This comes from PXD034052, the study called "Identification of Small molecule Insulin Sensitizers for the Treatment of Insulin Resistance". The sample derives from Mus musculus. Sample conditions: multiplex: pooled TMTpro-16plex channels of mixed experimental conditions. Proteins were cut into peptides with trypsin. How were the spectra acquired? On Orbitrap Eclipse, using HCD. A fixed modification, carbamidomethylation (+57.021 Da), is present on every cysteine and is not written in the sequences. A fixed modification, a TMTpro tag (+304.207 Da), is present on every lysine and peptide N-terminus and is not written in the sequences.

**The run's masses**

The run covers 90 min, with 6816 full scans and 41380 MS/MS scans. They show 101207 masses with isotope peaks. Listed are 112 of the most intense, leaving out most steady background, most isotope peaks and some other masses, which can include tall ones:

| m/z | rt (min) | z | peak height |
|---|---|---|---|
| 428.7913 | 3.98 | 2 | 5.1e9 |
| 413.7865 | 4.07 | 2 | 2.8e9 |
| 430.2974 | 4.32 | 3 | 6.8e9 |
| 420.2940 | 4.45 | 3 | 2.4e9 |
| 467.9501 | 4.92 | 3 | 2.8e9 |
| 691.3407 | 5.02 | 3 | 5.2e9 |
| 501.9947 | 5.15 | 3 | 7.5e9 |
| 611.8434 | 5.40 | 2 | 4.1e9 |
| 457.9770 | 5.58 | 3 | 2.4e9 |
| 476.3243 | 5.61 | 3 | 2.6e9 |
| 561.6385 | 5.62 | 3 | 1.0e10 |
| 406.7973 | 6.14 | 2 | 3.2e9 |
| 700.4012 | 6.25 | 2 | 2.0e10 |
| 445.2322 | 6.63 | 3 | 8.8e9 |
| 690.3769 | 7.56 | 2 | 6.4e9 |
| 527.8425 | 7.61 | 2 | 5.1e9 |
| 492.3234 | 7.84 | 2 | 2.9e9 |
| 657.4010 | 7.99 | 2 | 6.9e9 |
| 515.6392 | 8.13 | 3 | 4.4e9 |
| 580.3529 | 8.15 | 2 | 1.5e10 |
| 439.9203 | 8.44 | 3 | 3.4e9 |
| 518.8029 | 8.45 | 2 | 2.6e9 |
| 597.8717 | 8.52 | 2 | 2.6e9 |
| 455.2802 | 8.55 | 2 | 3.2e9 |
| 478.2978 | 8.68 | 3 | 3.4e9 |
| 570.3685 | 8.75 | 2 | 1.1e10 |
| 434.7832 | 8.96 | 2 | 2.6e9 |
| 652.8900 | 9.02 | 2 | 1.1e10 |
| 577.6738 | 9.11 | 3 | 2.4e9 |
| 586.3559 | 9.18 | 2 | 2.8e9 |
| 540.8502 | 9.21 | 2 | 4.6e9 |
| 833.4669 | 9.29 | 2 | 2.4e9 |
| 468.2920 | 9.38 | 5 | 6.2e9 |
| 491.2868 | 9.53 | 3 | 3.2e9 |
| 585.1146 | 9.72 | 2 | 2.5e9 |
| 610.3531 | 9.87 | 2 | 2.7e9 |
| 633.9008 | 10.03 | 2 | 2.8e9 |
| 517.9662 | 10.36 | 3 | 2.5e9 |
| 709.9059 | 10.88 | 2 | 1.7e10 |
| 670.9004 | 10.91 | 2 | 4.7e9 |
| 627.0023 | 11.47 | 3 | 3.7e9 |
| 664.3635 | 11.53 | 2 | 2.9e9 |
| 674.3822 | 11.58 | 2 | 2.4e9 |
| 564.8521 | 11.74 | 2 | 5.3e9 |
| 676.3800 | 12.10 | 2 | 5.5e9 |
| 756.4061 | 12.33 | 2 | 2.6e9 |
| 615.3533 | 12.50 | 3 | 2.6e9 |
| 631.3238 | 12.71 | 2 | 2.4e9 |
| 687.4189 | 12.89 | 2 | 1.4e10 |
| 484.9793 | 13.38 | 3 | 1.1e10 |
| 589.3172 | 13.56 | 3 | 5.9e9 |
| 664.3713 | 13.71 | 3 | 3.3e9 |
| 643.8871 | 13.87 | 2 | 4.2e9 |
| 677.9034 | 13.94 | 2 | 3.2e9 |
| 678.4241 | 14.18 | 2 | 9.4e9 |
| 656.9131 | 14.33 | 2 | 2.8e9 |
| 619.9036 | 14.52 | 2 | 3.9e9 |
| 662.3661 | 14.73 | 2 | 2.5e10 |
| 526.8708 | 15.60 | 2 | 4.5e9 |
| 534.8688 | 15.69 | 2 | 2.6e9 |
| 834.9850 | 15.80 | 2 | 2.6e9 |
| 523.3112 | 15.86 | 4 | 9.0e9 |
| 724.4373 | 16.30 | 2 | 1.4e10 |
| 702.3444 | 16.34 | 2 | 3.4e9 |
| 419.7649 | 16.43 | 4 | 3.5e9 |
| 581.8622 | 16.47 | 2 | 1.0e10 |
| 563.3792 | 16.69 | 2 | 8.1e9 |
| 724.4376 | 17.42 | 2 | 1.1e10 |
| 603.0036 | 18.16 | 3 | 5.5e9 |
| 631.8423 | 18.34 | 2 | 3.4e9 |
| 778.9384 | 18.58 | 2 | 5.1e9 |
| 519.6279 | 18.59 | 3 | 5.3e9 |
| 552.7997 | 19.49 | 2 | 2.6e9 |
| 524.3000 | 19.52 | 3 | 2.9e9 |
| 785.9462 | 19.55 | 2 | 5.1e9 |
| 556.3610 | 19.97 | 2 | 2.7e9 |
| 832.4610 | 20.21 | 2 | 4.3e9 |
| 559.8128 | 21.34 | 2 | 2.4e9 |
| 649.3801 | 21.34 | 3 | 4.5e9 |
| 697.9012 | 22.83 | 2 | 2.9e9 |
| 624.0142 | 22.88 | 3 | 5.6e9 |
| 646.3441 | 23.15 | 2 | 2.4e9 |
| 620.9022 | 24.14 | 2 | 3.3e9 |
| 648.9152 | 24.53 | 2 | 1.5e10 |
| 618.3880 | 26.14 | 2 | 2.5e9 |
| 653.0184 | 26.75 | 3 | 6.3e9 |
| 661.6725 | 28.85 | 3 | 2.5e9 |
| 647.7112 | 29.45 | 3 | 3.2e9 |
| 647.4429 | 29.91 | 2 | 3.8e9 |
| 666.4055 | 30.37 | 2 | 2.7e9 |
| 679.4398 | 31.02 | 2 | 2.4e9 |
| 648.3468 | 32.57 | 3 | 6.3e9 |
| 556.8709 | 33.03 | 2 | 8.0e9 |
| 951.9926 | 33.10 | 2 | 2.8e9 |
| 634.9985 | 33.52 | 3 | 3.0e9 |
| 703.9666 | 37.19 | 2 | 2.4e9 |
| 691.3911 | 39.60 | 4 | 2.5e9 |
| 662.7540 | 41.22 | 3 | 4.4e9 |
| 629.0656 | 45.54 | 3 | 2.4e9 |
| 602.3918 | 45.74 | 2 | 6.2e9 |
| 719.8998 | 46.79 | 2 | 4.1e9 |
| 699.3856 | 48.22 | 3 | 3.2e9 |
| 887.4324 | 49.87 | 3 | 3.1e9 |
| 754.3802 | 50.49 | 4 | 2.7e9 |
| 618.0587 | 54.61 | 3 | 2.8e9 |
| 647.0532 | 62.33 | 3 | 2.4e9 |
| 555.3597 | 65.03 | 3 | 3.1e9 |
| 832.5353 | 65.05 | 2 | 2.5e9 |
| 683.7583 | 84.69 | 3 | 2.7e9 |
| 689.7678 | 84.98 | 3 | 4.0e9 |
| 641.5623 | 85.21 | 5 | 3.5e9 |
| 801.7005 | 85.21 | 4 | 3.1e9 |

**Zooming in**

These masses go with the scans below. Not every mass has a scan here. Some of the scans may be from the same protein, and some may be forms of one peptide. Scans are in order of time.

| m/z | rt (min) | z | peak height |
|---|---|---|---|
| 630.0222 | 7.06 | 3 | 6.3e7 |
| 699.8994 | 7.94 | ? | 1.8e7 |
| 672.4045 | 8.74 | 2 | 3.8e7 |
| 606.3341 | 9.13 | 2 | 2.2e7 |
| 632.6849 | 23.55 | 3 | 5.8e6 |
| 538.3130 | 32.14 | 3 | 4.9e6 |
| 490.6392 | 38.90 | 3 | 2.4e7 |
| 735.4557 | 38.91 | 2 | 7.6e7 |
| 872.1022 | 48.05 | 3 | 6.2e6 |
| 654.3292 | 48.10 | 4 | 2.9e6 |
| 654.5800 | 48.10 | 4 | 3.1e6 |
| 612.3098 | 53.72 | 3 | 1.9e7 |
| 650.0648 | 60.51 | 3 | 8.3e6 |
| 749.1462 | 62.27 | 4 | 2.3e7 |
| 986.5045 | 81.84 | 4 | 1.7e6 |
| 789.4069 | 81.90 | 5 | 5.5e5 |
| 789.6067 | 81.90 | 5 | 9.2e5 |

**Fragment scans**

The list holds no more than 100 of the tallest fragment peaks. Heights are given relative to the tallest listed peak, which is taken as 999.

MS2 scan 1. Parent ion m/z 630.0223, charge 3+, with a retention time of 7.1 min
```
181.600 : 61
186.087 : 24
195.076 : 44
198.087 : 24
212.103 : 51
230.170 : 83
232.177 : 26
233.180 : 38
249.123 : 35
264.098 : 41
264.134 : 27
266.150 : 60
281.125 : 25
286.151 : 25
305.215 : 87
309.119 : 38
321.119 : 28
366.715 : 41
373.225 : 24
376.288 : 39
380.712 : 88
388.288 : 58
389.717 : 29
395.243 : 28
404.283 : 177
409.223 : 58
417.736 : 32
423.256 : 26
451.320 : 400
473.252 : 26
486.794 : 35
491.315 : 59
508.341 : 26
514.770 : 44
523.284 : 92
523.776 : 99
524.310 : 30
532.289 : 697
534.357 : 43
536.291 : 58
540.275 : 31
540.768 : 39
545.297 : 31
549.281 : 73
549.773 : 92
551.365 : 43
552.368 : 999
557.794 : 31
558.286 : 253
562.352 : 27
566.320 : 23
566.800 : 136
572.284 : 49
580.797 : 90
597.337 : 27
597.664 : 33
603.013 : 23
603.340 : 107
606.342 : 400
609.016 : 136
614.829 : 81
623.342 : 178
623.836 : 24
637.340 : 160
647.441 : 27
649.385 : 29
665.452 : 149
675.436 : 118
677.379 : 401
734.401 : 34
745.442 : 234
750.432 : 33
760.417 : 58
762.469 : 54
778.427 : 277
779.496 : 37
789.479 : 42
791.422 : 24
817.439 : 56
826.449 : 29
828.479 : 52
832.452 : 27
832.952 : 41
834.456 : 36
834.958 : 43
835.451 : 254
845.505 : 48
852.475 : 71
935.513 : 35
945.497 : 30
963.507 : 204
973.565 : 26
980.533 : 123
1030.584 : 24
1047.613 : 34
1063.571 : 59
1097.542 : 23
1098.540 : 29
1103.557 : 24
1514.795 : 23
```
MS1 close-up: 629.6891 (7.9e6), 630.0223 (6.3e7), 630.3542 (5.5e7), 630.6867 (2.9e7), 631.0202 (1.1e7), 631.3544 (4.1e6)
Possible sequences: unknown

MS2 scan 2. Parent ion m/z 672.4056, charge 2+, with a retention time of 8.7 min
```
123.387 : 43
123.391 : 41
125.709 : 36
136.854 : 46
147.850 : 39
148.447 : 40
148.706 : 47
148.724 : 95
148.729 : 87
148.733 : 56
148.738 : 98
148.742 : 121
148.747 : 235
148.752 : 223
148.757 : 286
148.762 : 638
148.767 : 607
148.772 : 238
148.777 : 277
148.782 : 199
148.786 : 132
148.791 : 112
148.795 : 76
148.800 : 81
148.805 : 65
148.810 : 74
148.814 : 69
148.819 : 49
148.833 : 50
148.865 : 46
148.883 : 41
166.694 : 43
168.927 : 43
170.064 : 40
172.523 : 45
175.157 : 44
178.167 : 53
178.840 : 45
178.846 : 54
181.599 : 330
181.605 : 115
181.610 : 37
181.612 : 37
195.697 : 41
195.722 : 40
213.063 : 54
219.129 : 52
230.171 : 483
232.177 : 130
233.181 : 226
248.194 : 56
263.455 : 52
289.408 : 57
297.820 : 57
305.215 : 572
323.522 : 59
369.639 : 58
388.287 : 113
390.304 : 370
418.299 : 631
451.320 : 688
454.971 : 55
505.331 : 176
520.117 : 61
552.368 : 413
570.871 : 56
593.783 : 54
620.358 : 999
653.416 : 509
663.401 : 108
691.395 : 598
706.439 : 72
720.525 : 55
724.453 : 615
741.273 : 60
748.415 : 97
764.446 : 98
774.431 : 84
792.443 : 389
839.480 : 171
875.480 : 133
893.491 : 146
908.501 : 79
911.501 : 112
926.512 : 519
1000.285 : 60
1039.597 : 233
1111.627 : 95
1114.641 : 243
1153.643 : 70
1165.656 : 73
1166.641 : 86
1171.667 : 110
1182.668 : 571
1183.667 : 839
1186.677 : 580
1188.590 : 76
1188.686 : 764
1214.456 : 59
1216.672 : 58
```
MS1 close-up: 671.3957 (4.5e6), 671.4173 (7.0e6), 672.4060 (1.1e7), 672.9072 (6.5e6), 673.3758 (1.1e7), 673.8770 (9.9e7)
Possible sequences: {"LSDATTK": "firm"}
Protein: CYFIP-related Rac1 interactor B (Cyrib, Q921M7)
Fragment assignments: y1 451.320; y2 552.368; y3 653.416; y4 724.453; y5 839.480; y6 926.512; b1 418.299; b2 505.331; b3 620.358; b4 691.395; b5 792.443; b6 893.491; y4-H2O 706.439; y6-H2O 908.501; b5-H2O 774.431; b6-H2O 875.480; a1 390.304; a5 764.446; prec-H2O²⁺ 663.401; tag ion 305.215

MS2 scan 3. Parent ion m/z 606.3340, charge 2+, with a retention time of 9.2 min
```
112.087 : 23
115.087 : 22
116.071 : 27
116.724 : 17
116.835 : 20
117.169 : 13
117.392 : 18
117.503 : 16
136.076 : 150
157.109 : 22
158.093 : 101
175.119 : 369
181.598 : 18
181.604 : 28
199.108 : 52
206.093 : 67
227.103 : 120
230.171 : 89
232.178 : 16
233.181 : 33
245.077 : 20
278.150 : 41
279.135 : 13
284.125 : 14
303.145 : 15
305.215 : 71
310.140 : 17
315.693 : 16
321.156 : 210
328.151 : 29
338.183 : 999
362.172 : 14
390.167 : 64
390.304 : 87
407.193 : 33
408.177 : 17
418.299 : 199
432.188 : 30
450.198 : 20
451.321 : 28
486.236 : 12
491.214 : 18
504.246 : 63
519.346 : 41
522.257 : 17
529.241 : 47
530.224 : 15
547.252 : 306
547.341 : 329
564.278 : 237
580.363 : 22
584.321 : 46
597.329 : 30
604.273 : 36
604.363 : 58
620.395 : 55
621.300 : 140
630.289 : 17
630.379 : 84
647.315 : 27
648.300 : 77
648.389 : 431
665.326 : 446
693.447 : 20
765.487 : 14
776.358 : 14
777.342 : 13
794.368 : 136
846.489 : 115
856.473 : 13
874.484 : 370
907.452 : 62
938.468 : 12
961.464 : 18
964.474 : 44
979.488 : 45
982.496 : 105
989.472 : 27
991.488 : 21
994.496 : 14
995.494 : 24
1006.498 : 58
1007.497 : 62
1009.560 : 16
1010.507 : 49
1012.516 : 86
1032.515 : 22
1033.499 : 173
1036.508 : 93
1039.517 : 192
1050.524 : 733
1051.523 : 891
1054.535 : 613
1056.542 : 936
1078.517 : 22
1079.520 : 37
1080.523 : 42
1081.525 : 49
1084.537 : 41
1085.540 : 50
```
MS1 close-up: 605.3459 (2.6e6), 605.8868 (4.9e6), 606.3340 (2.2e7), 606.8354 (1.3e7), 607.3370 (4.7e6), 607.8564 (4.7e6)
Possible sequences: {"LETPEYR": "firm"}
Protein: CYFIP-related Rac1 interactor B (Cyrib, Q921M7) (or a close relative)
Fragment assignments: y1 175.119; y2 338.183; y4 564.278; y5 665.326; y6 794.368; b1 418.299; b2 547.341; b3 648.389; b5 874.484; y1-H2O 157.109; y1-NH3 158.093; y2-NH3 321.156; y3-NH3 450.198; y4-NH3 547.252; y5-H2O 647.315; y5-NH3 648.300; y6-H2O 776.358; y6-NH3 777.342; b3-H2O 630.379; b5-H2O 856.473; a1 390.304; a2 519.346; a3 620.395; a5 846.489; prec-H2O²⁺ 597.329; internal TP 199.108; internal PE 227.103; internal ETP-H2O 310.140; internal ETP 328.151; internal PEY 390.167; internal TPEY 491.214; imm. R-NH3 112.087; imm. Y 136.076; tag ion 305.215

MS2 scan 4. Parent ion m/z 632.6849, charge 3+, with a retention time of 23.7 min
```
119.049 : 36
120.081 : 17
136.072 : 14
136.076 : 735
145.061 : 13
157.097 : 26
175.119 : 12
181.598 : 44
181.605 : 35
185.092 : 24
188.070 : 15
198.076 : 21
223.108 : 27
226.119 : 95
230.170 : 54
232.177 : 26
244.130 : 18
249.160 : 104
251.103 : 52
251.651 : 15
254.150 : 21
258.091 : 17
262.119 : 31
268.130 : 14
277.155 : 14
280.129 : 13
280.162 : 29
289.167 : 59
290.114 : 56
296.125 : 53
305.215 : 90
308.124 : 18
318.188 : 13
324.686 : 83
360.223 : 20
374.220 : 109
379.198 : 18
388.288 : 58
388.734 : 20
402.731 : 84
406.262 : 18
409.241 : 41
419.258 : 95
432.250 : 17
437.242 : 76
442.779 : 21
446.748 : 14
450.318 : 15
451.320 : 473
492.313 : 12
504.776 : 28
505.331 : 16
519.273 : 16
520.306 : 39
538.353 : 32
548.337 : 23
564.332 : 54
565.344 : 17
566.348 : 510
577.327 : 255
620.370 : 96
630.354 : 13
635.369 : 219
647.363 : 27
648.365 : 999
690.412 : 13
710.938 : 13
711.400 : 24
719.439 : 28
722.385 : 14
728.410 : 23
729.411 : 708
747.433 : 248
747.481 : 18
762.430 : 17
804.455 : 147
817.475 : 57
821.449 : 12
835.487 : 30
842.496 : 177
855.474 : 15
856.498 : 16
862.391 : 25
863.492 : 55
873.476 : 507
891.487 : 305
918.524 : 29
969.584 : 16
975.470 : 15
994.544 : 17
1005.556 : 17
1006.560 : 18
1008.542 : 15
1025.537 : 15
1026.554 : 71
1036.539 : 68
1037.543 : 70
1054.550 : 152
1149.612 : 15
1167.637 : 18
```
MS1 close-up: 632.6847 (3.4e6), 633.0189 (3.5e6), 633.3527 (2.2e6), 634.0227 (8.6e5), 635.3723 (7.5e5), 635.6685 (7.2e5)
Possible sequences: {"NTGAVGSYIYDK": "firm"}
Protein: Cysteine-rich protein 2 (Crip2, Q9DCT8)
Fragment assignments: y1 451.320; y2 566.348; y3 729.411; y4 842.496; y5 1005.556; y7 1149.612; b1 419.258; b2 520.306; b3 577.327; b4 648.365; b5 747.433; b6 804.455; b7 891.487; b8 1054.550; b9 1167.637; y2-H2O 548.337; y3-H2O 711.400; b4-H2O 630.354; b7-H2O 873.476; b8-H2O 1036.539; a2 492.313; a4 620.370; a5 719.439; a7 863.492; a8 1026.554; internal GS 145.061; internal VG 157.097; internal SY-CO 223.108; internal VGS-H2O 226.119; internal VGS 244.130; internal YI-CO 249.160; internal SY 251.103; internal YI 277.155; internal GSY-H2O 290.114; internal GSY 308.124; imm. Y 136.076; tag ion 305.215; y5+i 1006.560; b8-H2O+i 1037.543

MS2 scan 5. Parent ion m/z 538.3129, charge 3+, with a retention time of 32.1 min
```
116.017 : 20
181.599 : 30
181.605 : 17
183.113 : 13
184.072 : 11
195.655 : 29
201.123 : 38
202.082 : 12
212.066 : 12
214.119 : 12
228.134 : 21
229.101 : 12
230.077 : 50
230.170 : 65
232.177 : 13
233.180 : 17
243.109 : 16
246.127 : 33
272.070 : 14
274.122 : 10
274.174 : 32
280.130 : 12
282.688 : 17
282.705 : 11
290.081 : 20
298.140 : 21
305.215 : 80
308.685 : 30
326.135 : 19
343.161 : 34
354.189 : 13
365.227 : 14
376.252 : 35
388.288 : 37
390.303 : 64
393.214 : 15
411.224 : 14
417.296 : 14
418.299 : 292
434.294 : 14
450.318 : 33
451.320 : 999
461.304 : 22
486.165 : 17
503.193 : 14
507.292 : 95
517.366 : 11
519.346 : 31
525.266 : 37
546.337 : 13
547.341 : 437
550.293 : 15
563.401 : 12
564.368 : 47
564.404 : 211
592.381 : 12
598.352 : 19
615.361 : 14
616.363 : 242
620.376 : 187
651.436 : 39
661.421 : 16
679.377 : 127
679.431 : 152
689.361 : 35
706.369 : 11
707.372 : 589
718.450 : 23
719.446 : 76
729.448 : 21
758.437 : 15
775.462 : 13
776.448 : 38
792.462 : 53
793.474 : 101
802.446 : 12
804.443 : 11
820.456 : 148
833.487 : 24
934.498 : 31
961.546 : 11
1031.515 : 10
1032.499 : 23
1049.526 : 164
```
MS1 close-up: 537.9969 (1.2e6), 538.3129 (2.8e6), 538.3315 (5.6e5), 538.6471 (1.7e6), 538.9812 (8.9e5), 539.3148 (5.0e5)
Possible sequences: {"IECLNDIK": "firm"}
Protein: Phosphatidate phosphatase LPIN2 (Lpin2, Q99PI5)
Fragment assignments: y1 451.320; y2 564.404; y2²⁺ 282.705; y3 679.431; y4 793.474; b1 418.299; b2 547.341; b3 707.372; b4 820.456; b5 934.498; b6 1049.526; y1-NH3 434.294; y3-H2O 661.421; y4-H2O 775.462; y4-NH3 776.448; b3-H2O 689.361; b4-H2O 802.446; b6-H2O 1031.515; b6-NH3 1032.499; a1 390.303; a2 519.346; a3 679.377; a4 792.462; internal ND-CO 202.082; internal LN 228.134; internal ND 230.077; internal CL-CO 246.127; internal EC-H2O 272.070; internal CL 274.122; internal EC 290.081; internal LND 343.161; internal CLND 503.193; tag ion 305.215

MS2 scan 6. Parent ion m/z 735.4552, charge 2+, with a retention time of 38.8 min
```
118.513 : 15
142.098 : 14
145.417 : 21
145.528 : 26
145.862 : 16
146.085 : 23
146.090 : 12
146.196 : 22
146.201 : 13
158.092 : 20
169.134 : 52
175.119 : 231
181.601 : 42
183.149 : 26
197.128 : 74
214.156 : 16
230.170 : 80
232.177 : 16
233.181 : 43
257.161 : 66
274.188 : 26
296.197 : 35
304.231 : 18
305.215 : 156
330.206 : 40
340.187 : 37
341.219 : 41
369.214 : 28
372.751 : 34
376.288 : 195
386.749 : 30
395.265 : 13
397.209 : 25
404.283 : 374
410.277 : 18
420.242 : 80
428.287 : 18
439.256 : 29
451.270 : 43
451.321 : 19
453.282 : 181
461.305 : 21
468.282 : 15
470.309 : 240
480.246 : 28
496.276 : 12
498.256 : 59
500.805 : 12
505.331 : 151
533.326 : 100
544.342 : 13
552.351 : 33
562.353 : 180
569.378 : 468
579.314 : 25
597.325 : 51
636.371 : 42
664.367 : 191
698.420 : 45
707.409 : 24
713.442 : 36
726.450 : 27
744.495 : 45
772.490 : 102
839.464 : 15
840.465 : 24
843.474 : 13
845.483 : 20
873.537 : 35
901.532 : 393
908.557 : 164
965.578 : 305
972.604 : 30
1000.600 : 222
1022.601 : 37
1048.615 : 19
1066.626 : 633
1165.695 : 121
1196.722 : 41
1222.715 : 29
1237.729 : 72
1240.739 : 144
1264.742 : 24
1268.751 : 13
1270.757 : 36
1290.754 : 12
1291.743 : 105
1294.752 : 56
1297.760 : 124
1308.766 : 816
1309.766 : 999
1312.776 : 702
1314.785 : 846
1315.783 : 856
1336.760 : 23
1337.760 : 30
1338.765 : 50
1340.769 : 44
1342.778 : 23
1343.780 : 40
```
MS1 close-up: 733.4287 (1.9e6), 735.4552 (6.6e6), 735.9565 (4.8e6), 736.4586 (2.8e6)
Possible sequences: {"VTGPIEVPVVR": "firm"}
Protein: Cysteine-rich protein 2 (Crip2, Q9DCT8)
Fragment assignments: y1 175.119; y2 274.188; y4 470.309; y5 569.378; y6 698.420; y8 908.557; y9 965.578; y10 1066.626; b1 404.283; b2 505.331; b3 562.353; b5 772.490; b6 901.532; b7 1000.600; b9 1196.722; y1-NH3 158.092; y2-NH3 257.161; y4-NH3 453.282; y5-NH3 552.351; y10-H2O 1048.615; b3-H2O 544.342; a1 376.288; a5 744.495; a6 873.537; a7 972.604; prec-H2O²⁺ 726.450; internal VPV 296.197; internal PIE 340.187; internal TGPI 369.214; internal VPVV 395.265; internal GPIE 397.209; internal PIEV 439.256; tag ion 305.215

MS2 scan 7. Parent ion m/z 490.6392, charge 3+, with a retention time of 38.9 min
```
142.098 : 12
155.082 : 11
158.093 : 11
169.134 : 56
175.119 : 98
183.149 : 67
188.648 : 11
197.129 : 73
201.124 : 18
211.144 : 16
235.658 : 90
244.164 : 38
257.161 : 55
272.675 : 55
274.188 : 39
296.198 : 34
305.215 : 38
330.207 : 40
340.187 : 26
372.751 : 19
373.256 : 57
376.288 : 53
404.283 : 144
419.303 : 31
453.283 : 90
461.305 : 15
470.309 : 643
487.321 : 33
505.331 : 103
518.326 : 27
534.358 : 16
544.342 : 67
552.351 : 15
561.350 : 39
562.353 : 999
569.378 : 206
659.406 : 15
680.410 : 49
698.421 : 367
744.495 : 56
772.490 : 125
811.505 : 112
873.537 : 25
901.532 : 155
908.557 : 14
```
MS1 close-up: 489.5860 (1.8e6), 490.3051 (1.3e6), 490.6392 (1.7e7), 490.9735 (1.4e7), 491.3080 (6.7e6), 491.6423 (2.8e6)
Same neutral mass as scan 6, in a different charge state and at about the same time. The peaks in common include that scan's b5, b6, y1, y2, y4, y5, y6 and y8.
Possible sequences: {"VTGPIEVPVVR": "firm"}
Protein: Cysteine-rich protein 2 (Crip2, Q9DCT8)
Fragment assignments: y1 175.119; y2 274.188; y3 373.256; y4 470.309; y4²⁺ 235.658; y5 569.378; y6 698.421; y7 811.505; y8 908.557; b1 404.283; b2 505.331; b3 562.353; b4 659.406; b5 772.490; b6 901.532; y1-NH3 158.093; y2-NH3 257.161; y4-NH3 453.283; y5-NH3 552.351; y6-H2O 680.410; b2-H2O 487.321; b3-H2O 544.342; a1 376.288; a3 534.358; a5 744.495; a6 873.537; internal GP 155.082; internal VP-CO 169.134; internal PI-CO 183.149; internal VP 197.129; internal PI 211.144; internal VPV 296.198; internal PIE 340.187; tag ion 305.215

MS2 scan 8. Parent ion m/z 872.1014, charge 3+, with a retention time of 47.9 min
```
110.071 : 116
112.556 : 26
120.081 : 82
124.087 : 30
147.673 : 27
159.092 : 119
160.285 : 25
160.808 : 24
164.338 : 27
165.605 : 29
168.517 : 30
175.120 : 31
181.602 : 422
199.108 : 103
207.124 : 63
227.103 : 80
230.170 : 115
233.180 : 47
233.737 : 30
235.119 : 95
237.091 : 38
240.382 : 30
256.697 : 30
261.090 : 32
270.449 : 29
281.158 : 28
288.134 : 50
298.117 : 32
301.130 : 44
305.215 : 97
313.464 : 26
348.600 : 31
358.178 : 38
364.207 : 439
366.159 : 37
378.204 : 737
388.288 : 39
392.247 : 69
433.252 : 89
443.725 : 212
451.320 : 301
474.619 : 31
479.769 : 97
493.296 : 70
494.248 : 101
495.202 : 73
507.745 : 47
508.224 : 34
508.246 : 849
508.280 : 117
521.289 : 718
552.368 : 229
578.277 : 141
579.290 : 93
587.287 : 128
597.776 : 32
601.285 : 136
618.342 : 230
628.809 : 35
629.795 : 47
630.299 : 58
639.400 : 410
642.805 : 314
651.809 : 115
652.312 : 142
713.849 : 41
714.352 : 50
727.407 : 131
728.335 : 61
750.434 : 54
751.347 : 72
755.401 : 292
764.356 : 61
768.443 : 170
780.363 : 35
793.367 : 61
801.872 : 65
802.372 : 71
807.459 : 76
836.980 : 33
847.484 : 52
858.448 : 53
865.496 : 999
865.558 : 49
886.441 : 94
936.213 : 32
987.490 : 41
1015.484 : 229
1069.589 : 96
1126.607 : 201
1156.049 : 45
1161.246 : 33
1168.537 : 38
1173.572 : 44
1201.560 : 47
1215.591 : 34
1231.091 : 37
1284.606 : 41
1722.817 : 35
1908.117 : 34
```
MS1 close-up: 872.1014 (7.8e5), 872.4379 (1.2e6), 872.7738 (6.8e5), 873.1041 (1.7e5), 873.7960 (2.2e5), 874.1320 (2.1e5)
Possible sequences: {"SEPHMEWTWGGFPESTK": "firm"}
Protein: Phosphatidate phosphatase LPIN2 (Lpin2, Q99PI5)
Fragment assignments: y1 451.320; y2 552.368; y3 639.400; y4 768.443; y5 865.496; y5²⁺ 433.252; y7 1069.589; y8 1126.607; b1 392.247; b2 521.289; b3 618.342; b4 755.401; b4²⁺ 378.204; b5 886.441; b5²⁺ 443.725; b6 1015.484; b6²⁺ 508.246; b7 1201.560; b7²⁺ 601.285; b8²⁺ 651.809; b11²⁺ 801.872; y4-H2O 750.434; y5-H2O 847.484; b8-H2O 1284.606; b8-H2O²⁺ 642.805; b10-H2O²⁺ 764.356; a2 493.296; a4 727.407; a5 858.448; a6 987.490; a7 1173.572; internal EP-CO 199.108; internal PH-CO 207.124; internal EP 227.103; internal PH 235.119; internal ME 261.090; internal WT 288.134; internal WGG 301.130; internal PHM 366.159; internal EPHM 495.202; imm. H 110.071; imm. F 120.081; imm. W 159.092; tag ion 305.215; b8²⁺+i 652.312; b11²⁺+i 802.372

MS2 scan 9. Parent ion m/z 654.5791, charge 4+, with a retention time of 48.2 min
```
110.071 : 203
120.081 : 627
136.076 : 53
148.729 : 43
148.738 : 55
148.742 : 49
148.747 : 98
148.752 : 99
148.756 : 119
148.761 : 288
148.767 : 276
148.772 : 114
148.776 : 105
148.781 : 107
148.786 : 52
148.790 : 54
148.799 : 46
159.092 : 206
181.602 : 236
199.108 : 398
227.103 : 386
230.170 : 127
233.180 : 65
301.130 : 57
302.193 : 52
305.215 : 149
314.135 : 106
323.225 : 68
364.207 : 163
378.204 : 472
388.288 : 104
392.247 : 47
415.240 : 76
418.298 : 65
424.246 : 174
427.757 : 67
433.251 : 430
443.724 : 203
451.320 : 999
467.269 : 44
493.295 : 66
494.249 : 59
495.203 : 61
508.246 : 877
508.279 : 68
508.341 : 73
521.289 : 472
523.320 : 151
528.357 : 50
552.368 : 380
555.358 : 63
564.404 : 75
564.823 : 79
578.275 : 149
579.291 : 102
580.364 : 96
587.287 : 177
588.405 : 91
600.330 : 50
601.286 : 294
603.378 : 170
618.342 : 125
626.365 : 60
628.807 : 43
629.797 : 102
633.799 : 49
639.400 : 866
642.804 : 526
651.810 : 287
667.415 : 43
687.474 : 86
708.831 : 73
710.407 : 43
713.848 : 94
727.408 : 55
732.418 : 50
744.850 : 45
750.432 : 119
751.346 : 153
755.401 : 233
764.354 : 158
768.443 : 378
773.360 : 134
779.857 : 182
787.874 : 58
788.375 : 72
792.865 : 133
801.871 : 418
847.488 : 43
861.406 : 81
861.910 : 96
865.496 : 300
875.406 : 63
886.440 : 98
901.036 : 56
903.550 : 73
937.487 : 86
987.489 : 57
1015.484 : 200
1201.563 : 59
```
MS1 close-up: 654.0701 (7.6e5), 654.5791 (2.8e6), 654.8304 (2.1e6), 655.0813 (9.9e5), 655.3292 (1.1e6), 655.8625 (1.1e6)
Possible sequences: {"SEPHMEWTWGGFPESTK at M+1": "firm"}
Protein: Phosphatidate phosphatase LPIN2 (Lpin2, Q99PI5)
Fragment assignments: y1 451.320; y2 552.368; y3 639.400; y4 768.443; y5 865.496; y5²⁺ 433.251; b1 392.247; b2 521.289; b3 618.342; b4 755.401; b4²⁺ 378.204; b5 886.440; b5²⁺ 443.724; b6 1015.484; b6²⁺ 508.246; b7 1201.563; b7²⁺ 601.286; b8²⁺ 651.810; b9²⁺ 744.850; b10²⁺ 773.360; b11²⁺ 801.871; b12²⁺ 875.406; y4-H2O 750.432; y5-H2O 847.488; y5-H2O²⁺ 424.246; b3-H2O 600.330; b8-H2O²⁺ 642.804; b10-H2O²⁺ 764.354; b11-H2O²⁺ 792.865; a2 493.295; a4 727.408; a6 987.489; internal EP-CO 199.108; internal EP 227.103; internal WGG 301.130; internal PES 314.135; internal EPHM 495.203; imm. H 110.071; imm. F 120.081; imm. W 159.092; tag ion 305.215

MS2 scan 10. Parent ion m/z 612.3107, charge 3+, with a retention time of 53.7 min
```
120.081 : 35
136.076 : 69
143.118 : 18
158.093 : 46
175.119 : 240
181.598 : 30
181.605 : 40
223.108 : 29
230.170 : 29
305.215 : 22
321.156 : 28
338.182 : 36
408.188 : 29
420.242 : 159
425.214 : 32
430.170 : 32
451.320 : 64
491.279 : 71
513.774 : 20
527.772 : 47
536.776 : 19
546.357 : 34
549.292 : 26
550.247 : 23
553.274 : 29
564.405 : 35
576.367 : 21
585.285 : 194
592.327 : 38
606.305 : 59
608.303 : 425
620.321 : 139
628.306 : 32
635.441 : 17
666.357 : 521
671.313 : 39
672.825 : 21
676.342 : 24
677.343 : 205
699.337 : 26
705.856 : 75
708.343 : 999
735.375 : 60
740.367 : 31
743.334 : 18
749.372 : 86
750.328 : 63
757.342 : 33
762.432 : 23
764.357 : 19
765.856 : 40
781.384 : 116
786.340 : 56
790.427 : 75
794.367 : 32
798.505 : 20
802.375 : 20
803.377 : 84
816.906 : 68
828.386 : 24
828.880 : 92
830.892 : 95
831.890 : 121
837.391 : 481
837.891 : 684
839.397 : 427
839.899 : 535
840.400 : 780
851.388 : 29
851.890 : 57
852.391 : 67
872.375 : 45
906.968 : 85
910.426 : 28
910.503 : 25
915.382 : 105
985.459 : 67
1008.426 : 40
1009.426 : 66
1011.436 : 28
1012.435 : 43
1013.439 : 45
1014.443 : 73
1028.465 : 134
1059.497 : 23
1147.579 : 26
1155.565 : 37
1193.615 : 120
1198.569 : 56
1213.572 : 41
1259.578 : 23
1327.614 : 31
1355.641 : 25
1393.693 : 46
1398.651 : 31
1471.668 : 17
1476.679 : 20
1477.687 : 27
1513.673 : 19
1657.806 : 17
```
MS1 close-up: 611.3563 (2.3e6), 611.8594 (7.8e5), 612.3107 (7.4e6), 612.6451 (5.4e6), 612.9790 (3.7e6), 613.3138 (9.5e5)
Possible sequences: none found

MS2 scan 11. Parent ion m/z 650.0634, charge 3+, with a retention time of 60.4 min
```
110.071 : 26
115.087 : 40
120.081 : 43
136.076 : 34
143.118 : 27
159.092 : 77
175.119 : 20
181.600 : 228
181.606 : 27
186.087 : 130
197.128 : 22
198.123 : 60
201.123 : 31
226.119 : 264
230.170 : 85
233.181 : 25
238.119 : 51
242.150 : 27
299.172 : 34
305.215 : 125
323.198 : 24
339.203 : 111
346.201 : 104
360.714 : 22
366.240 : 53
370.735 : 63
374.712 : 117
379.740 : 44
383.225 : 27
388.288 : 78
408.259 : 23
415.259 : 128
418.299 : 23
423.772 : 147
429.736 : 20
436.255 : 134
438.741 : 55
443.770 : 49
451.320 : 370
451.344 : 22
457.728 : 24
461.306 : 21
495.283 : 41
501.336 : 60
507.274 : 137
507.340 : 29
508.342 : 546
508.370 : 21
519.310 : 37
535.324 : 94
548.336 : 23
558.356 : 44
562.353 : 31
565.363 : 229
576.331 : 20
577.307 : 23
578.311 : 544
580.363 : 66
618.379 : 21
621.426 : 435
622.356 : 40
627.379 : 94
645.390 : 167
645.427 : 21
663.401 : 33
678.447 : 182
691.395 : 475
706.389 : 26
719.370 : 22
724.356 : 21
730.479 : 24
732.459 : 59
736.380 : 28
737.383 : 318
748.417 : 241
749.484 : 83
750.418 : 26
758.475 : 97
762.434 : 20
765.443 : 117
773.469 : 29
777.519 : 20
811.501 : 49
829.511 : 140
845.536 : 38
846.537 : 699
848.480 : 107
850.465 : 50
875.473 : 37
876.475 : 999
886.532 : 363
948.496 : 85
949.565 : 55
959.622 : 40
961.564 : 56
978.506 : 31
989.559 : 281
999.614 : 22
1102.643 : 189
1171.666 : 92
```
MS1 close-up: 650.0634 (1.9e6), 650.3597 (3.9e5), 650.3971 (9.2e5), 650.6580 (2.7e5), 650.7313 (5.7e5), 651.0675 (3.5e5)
Possible sequences: {"SDALGQILPQLGK": "firm"}
Protein: Phosphatidate phosphatase LPIN2 (Lpin2, Q99PI5)
Fragment assignments: y1 451.320; y2 508.342; y3 621.426; y4 749.484; y5 846.537; y5²⁺ 423.772; y6 959.622; b2 507.274; b3 578.311; b4 691.395; b5 748.417; b6 876.475; b7 989.559; b8 1102.643; y4-NH3 732.459; y5-NH3 829.511; y5-NH3²⁺ 415.259; a4 663.401; a6 848.480; a7 961.564; internal GQ 186.087; internal PQ-CO 198.123; internal PQ 226.119; internal QI 242.150; internal LGQ 299.172; internal LPQ 339.203; tag ion 305.215

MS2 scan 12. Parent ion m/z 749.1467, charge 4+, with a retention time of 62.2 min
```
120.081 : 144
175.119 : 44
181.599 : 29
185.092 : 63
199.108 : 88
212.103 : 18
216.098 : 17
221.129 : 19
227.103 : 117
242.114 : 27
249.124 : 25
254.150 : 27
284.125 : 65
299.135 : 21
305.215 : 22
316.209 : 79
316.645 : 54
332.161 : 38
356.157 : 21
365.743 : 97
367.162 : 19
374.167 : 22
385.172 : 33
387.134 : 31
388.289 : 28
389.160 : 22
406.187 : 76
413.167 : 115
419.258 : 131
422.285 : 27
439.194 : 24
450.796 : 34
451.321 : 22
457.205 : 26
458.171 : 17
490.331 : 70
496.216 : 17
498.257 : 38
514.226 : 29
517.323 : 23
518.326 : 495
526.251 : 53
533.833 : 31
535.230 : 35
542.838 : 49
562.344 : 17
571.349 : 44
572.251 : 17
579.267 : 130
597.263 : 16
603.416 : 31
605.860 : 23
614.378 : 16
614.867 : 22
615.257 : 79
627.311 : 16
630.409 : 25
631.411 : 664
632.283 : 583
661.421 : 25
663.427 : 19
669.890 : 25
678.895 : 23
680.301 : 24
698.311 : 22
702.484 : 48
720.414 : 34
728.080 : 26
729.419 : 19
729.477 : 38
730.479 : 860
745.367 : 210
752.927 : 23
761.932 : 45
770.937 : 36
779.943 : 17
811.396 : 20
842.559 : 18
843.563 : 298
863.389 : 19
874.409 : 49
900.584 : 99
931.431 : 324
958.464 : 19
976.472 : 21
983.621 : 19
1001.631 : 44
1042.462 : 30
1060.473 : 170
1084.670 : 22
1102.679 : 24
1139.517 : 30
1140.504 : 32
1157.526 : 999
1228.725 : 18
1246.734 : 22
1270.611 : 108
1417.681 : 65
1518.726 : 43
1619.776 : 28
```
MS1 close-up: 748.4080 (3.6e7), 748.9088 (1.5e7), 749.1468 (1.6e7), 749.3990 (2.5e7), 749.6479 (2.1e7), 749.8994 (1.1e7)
Possible sequences: {"NVLVIGTTGSQTTFLPEGELPECAR": "firm"}
Protein: Protein DDI1 homolog 2 (Ddi2, A2ADY9)
Fragment assignments: y1 175.119; y3 406.187; y4 535.230; y5 632.283; y5²⁺ 316.645; y6 745.367; y7 874.409; y8 931.431; y9 1060.473; y10 1157.526; y10²⁺ 579.267; y11 1270.611; y12 1417.681; y13 1518.726; y14 1619.776; b1 419.258; b2 518.326; b3 631.411; b4 730.479; b5 843.563; b6 900.584; b7 1001.631; b8 1102.679; b10 1246.734; y3-NH3 389.160; y5-NH3 615.257; y9-H2O 1042.462; y10-H2O 1139.517; y10-NH3 1140.504; b3-NH3 614.378; b7-H2O 983.621; b8-H2O 1084.670; b10-H2O 1228.725; a2 490.331; a3 603.416; a4 702.484; internal PE-CO 199.108; internal SQ 216.098; internal TF-CO 221.129; internal PE 227.103; internal TF 249.124; internal PEG 284.125; internal TGSQ 374.167; internal PEC 387.134; internal PEGE 413.167; internal PECA 458.171; internal PEGEL 526.251; imm. F 120.081; tag ion 305.215

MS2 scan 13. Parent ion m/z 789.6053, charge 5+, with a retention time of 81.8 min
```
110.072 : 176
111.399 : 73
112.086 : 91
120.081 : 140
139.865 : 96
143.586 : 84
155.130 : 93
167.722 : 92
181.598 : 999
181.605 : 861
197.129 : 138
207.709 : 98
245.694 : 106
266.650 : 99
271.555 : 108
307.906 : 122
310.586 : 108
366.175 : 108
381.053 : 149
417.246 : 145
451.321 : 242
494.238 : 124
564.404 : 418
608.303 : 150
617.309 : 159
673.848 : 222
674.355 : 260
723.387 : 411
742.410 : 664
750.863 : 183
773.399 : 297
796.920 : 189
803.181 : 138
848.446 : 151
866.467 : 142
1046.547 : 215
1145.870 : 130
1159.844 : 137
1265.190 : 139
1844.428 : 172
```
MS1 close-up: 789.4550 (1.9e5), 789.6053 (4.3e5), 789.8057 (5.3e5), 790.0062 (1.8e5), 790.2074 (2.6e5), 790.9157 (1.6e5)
Possible sequences: {"TMELSHTELVFPYVVHELVPTADQCPVEELR at M+1": "good"}
Protein: Zinc phosphodiesterase ELAC protein 1 (Elac1, Q8VEB6)
Fragment assignments: y3 417.246; y6 742.410; b5 866.467; b8²⁺ 617.309; b9²⁺ 673.848; b10²⁺ 723.387; b11²⁺ 796.920; b5-H2O 848.446; b8-H2O²⁺ 608.303; internal VHE 366.175; imm. H 110.072; imm. R-NH3 112.086; imm. F 120.081; b9²⁺+i 674.355

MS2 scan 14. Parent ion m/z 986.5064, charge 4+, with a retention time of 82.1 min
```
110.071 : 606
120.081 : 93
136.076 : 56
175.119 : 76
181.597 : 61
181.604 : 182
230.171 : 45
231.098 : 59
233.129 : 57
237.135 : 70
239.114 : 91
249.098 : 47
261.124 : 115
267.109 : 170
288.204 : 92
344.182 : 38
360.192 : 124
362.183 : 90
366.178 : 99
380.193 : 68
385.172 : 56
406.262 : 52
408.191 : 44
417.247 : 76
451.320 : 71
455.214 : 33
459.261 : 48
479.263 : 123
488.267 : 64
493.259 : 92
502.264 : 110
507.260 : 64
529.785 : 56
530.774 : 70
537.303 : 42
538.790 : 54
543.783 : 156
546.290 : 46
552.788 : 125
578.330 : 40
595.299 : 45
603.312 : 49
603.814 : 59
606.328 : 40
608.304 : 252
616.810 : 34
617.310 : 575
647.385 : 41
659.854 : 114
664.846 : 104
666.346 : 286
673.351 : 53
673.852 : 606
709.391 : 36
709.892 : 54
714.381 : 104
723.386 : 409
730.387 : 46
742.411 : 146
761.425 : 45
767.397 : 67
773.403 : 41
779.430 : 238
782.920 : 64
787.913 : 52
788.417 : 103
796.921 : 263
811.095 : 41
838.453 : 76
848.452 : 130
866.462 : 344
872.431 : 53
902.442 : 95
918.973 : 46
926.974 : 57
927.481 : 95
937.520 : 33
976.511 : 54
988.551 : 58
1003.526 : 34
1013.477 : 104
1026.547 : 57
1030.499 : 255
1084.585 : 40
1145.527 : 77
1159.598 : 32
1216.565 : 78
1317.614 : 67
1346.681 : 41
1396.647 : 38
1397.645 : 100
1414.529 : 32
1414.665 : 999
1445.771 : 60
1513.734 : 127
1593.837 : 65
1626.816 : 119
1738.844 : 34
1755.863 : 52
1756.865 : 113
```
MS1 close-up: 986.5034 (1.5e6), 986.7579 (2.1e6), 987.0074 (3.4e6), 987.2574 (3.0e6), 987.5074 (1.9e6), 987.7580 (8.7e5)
Possible sequences: {"TMELSHTELVFPYVVHELVPTADQCPVEELR": "firm"}
Protein: Zinc phosphodiesterase ELAC protein 1 (Elac1, Q8VEB6)
Fragment assignments: y1 175.119; y2 288.204; y3 417.247; y4 546.290; y6 742.411; y7 902.442; y8 1030.499; y9 1145.527; y10 1216.565; y11 1317.614; y12 1414.665; y13 1513.734; y14 1626.816; y15 1755.863; b1 406.262; b2 537.303; b3 666.346; b4 779.430; b5 866.462; b6 1003.526; b6²⁺ 502.264; b7²⁺ 552.788; b8²⁺ 617.310; b9²⁺ 673.852; b10 1445.771; b10²⁺ 723.386; b11²⁺ 796.921; b13²⁺ 926.974; b14²⁺ 976.511; y8-NH3 1013.477; y12-H2O 1396.647; y12-NH3 1397.645; y15-NH3 1738.844; b4-H2O 761.425; b5-H2O 848.452; b6-H2O²⁺ 493.259; b7-H2O²⁺ 543.783; b8-H2O²⁺ 608.304; b9-H2O²⁺ 664.846; b10-H2O²⁺ 714.381; b11-H2O²⁺ 787.913; internal TE 231.098; internal PY-CO 233.129; internal VH 237.135; internal HT 239.114; internal HE-H2O 249.098; internal PY 261.124; internal HE 267.109; internal TEL 344.182; internal PYV 360.192; internal HEL-H2O 362.183; internal VHE 366.178; internal HEL 380.193; internal PTAD 385.172; internal FPY 408.191; internal PVEE 455.214; internal PYVV 459.261; internal VHEL 479.263; internal VFPY 507.260; imm. H 110.071; imm. F 120.081; imm. Y 136.076; b13²⁺+i 927.481

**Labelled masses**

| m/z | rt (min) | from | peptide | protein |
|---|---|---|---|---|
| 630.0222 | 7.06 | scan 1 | no label | - |
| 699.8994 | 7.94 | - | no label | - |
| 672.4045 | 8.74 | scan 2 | LSDATTK | Cyrib |
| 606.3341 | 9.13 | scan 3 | LETPEYR | Cyrib (or a close relative) |
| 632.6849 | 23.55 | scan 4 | NTGAVGSYIYDK | Crip2 |
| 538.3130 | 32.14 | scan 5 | IECLNDIK | Lpin2 |
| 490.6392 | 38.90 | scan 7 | VTGPIEVPVVR | Crip2 |
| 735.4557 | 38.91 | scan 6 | VTGPIEVPVVR | Crip2 |
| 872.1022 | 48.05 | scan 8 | SEPHMEWTWGGFPESTK | Lpin2 |
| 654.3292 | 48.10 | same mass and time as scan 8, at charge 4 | SEPHMEWTWGGFPESTK | Lpin2 |
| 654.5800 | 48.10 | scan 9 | SEPHMEWTWGGFPESTK at M+1 | Lpin2 |
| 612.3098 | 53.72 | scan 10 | no label | - |
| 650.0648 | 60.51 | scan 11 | SDALGQILPQLGK | Lpin2 |
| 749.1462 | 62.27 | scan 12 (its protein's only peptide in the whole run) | NVLVIGTTGSQTTFLPEGELPECAR | Ddi2 (rests on one peptide) |
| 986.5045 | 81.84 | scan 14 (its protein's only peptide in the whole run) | TMELSHTELVFPYVVHELVPTADQCPVEELR | Elac1 (rests on one peptide) |
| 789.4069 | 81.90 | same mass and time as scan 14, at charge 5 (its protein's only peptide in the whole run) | TMELSHTELVFPYVVHELVPTADQCPVEELR | Elac1 (rests on one peptide) |
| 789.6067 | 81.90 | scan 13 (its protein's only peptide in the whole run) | TMELSHTELVFPYVVHELVPTADQCPVEELR at M+1 | Elac1 (rests on one peptide) |

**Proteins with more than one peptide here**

- Scans 2 and 3: 2 peptides of CYFIP-related Rac1 interactor B (Cyrib, Q921M7). These scans cover residues 201-207 and 235-241 of its 324 residues. 1 of the peptides could also come from a close relative.
- Scans 4, 6 and 7: 2 peptides of Cysteine-rich protein 2 (Crip2, Q9DCT8). These scans cover residues 87-97 and 189-200 of its 208 residues.
- Scans 5, 8, 9 and 11: 3 peptides of Phosphatidate phosphatase LPIN2 (Lpin2, Q99PI5). These scans cover residues 258-274, 694-706 and 785-792 of its 893 residues.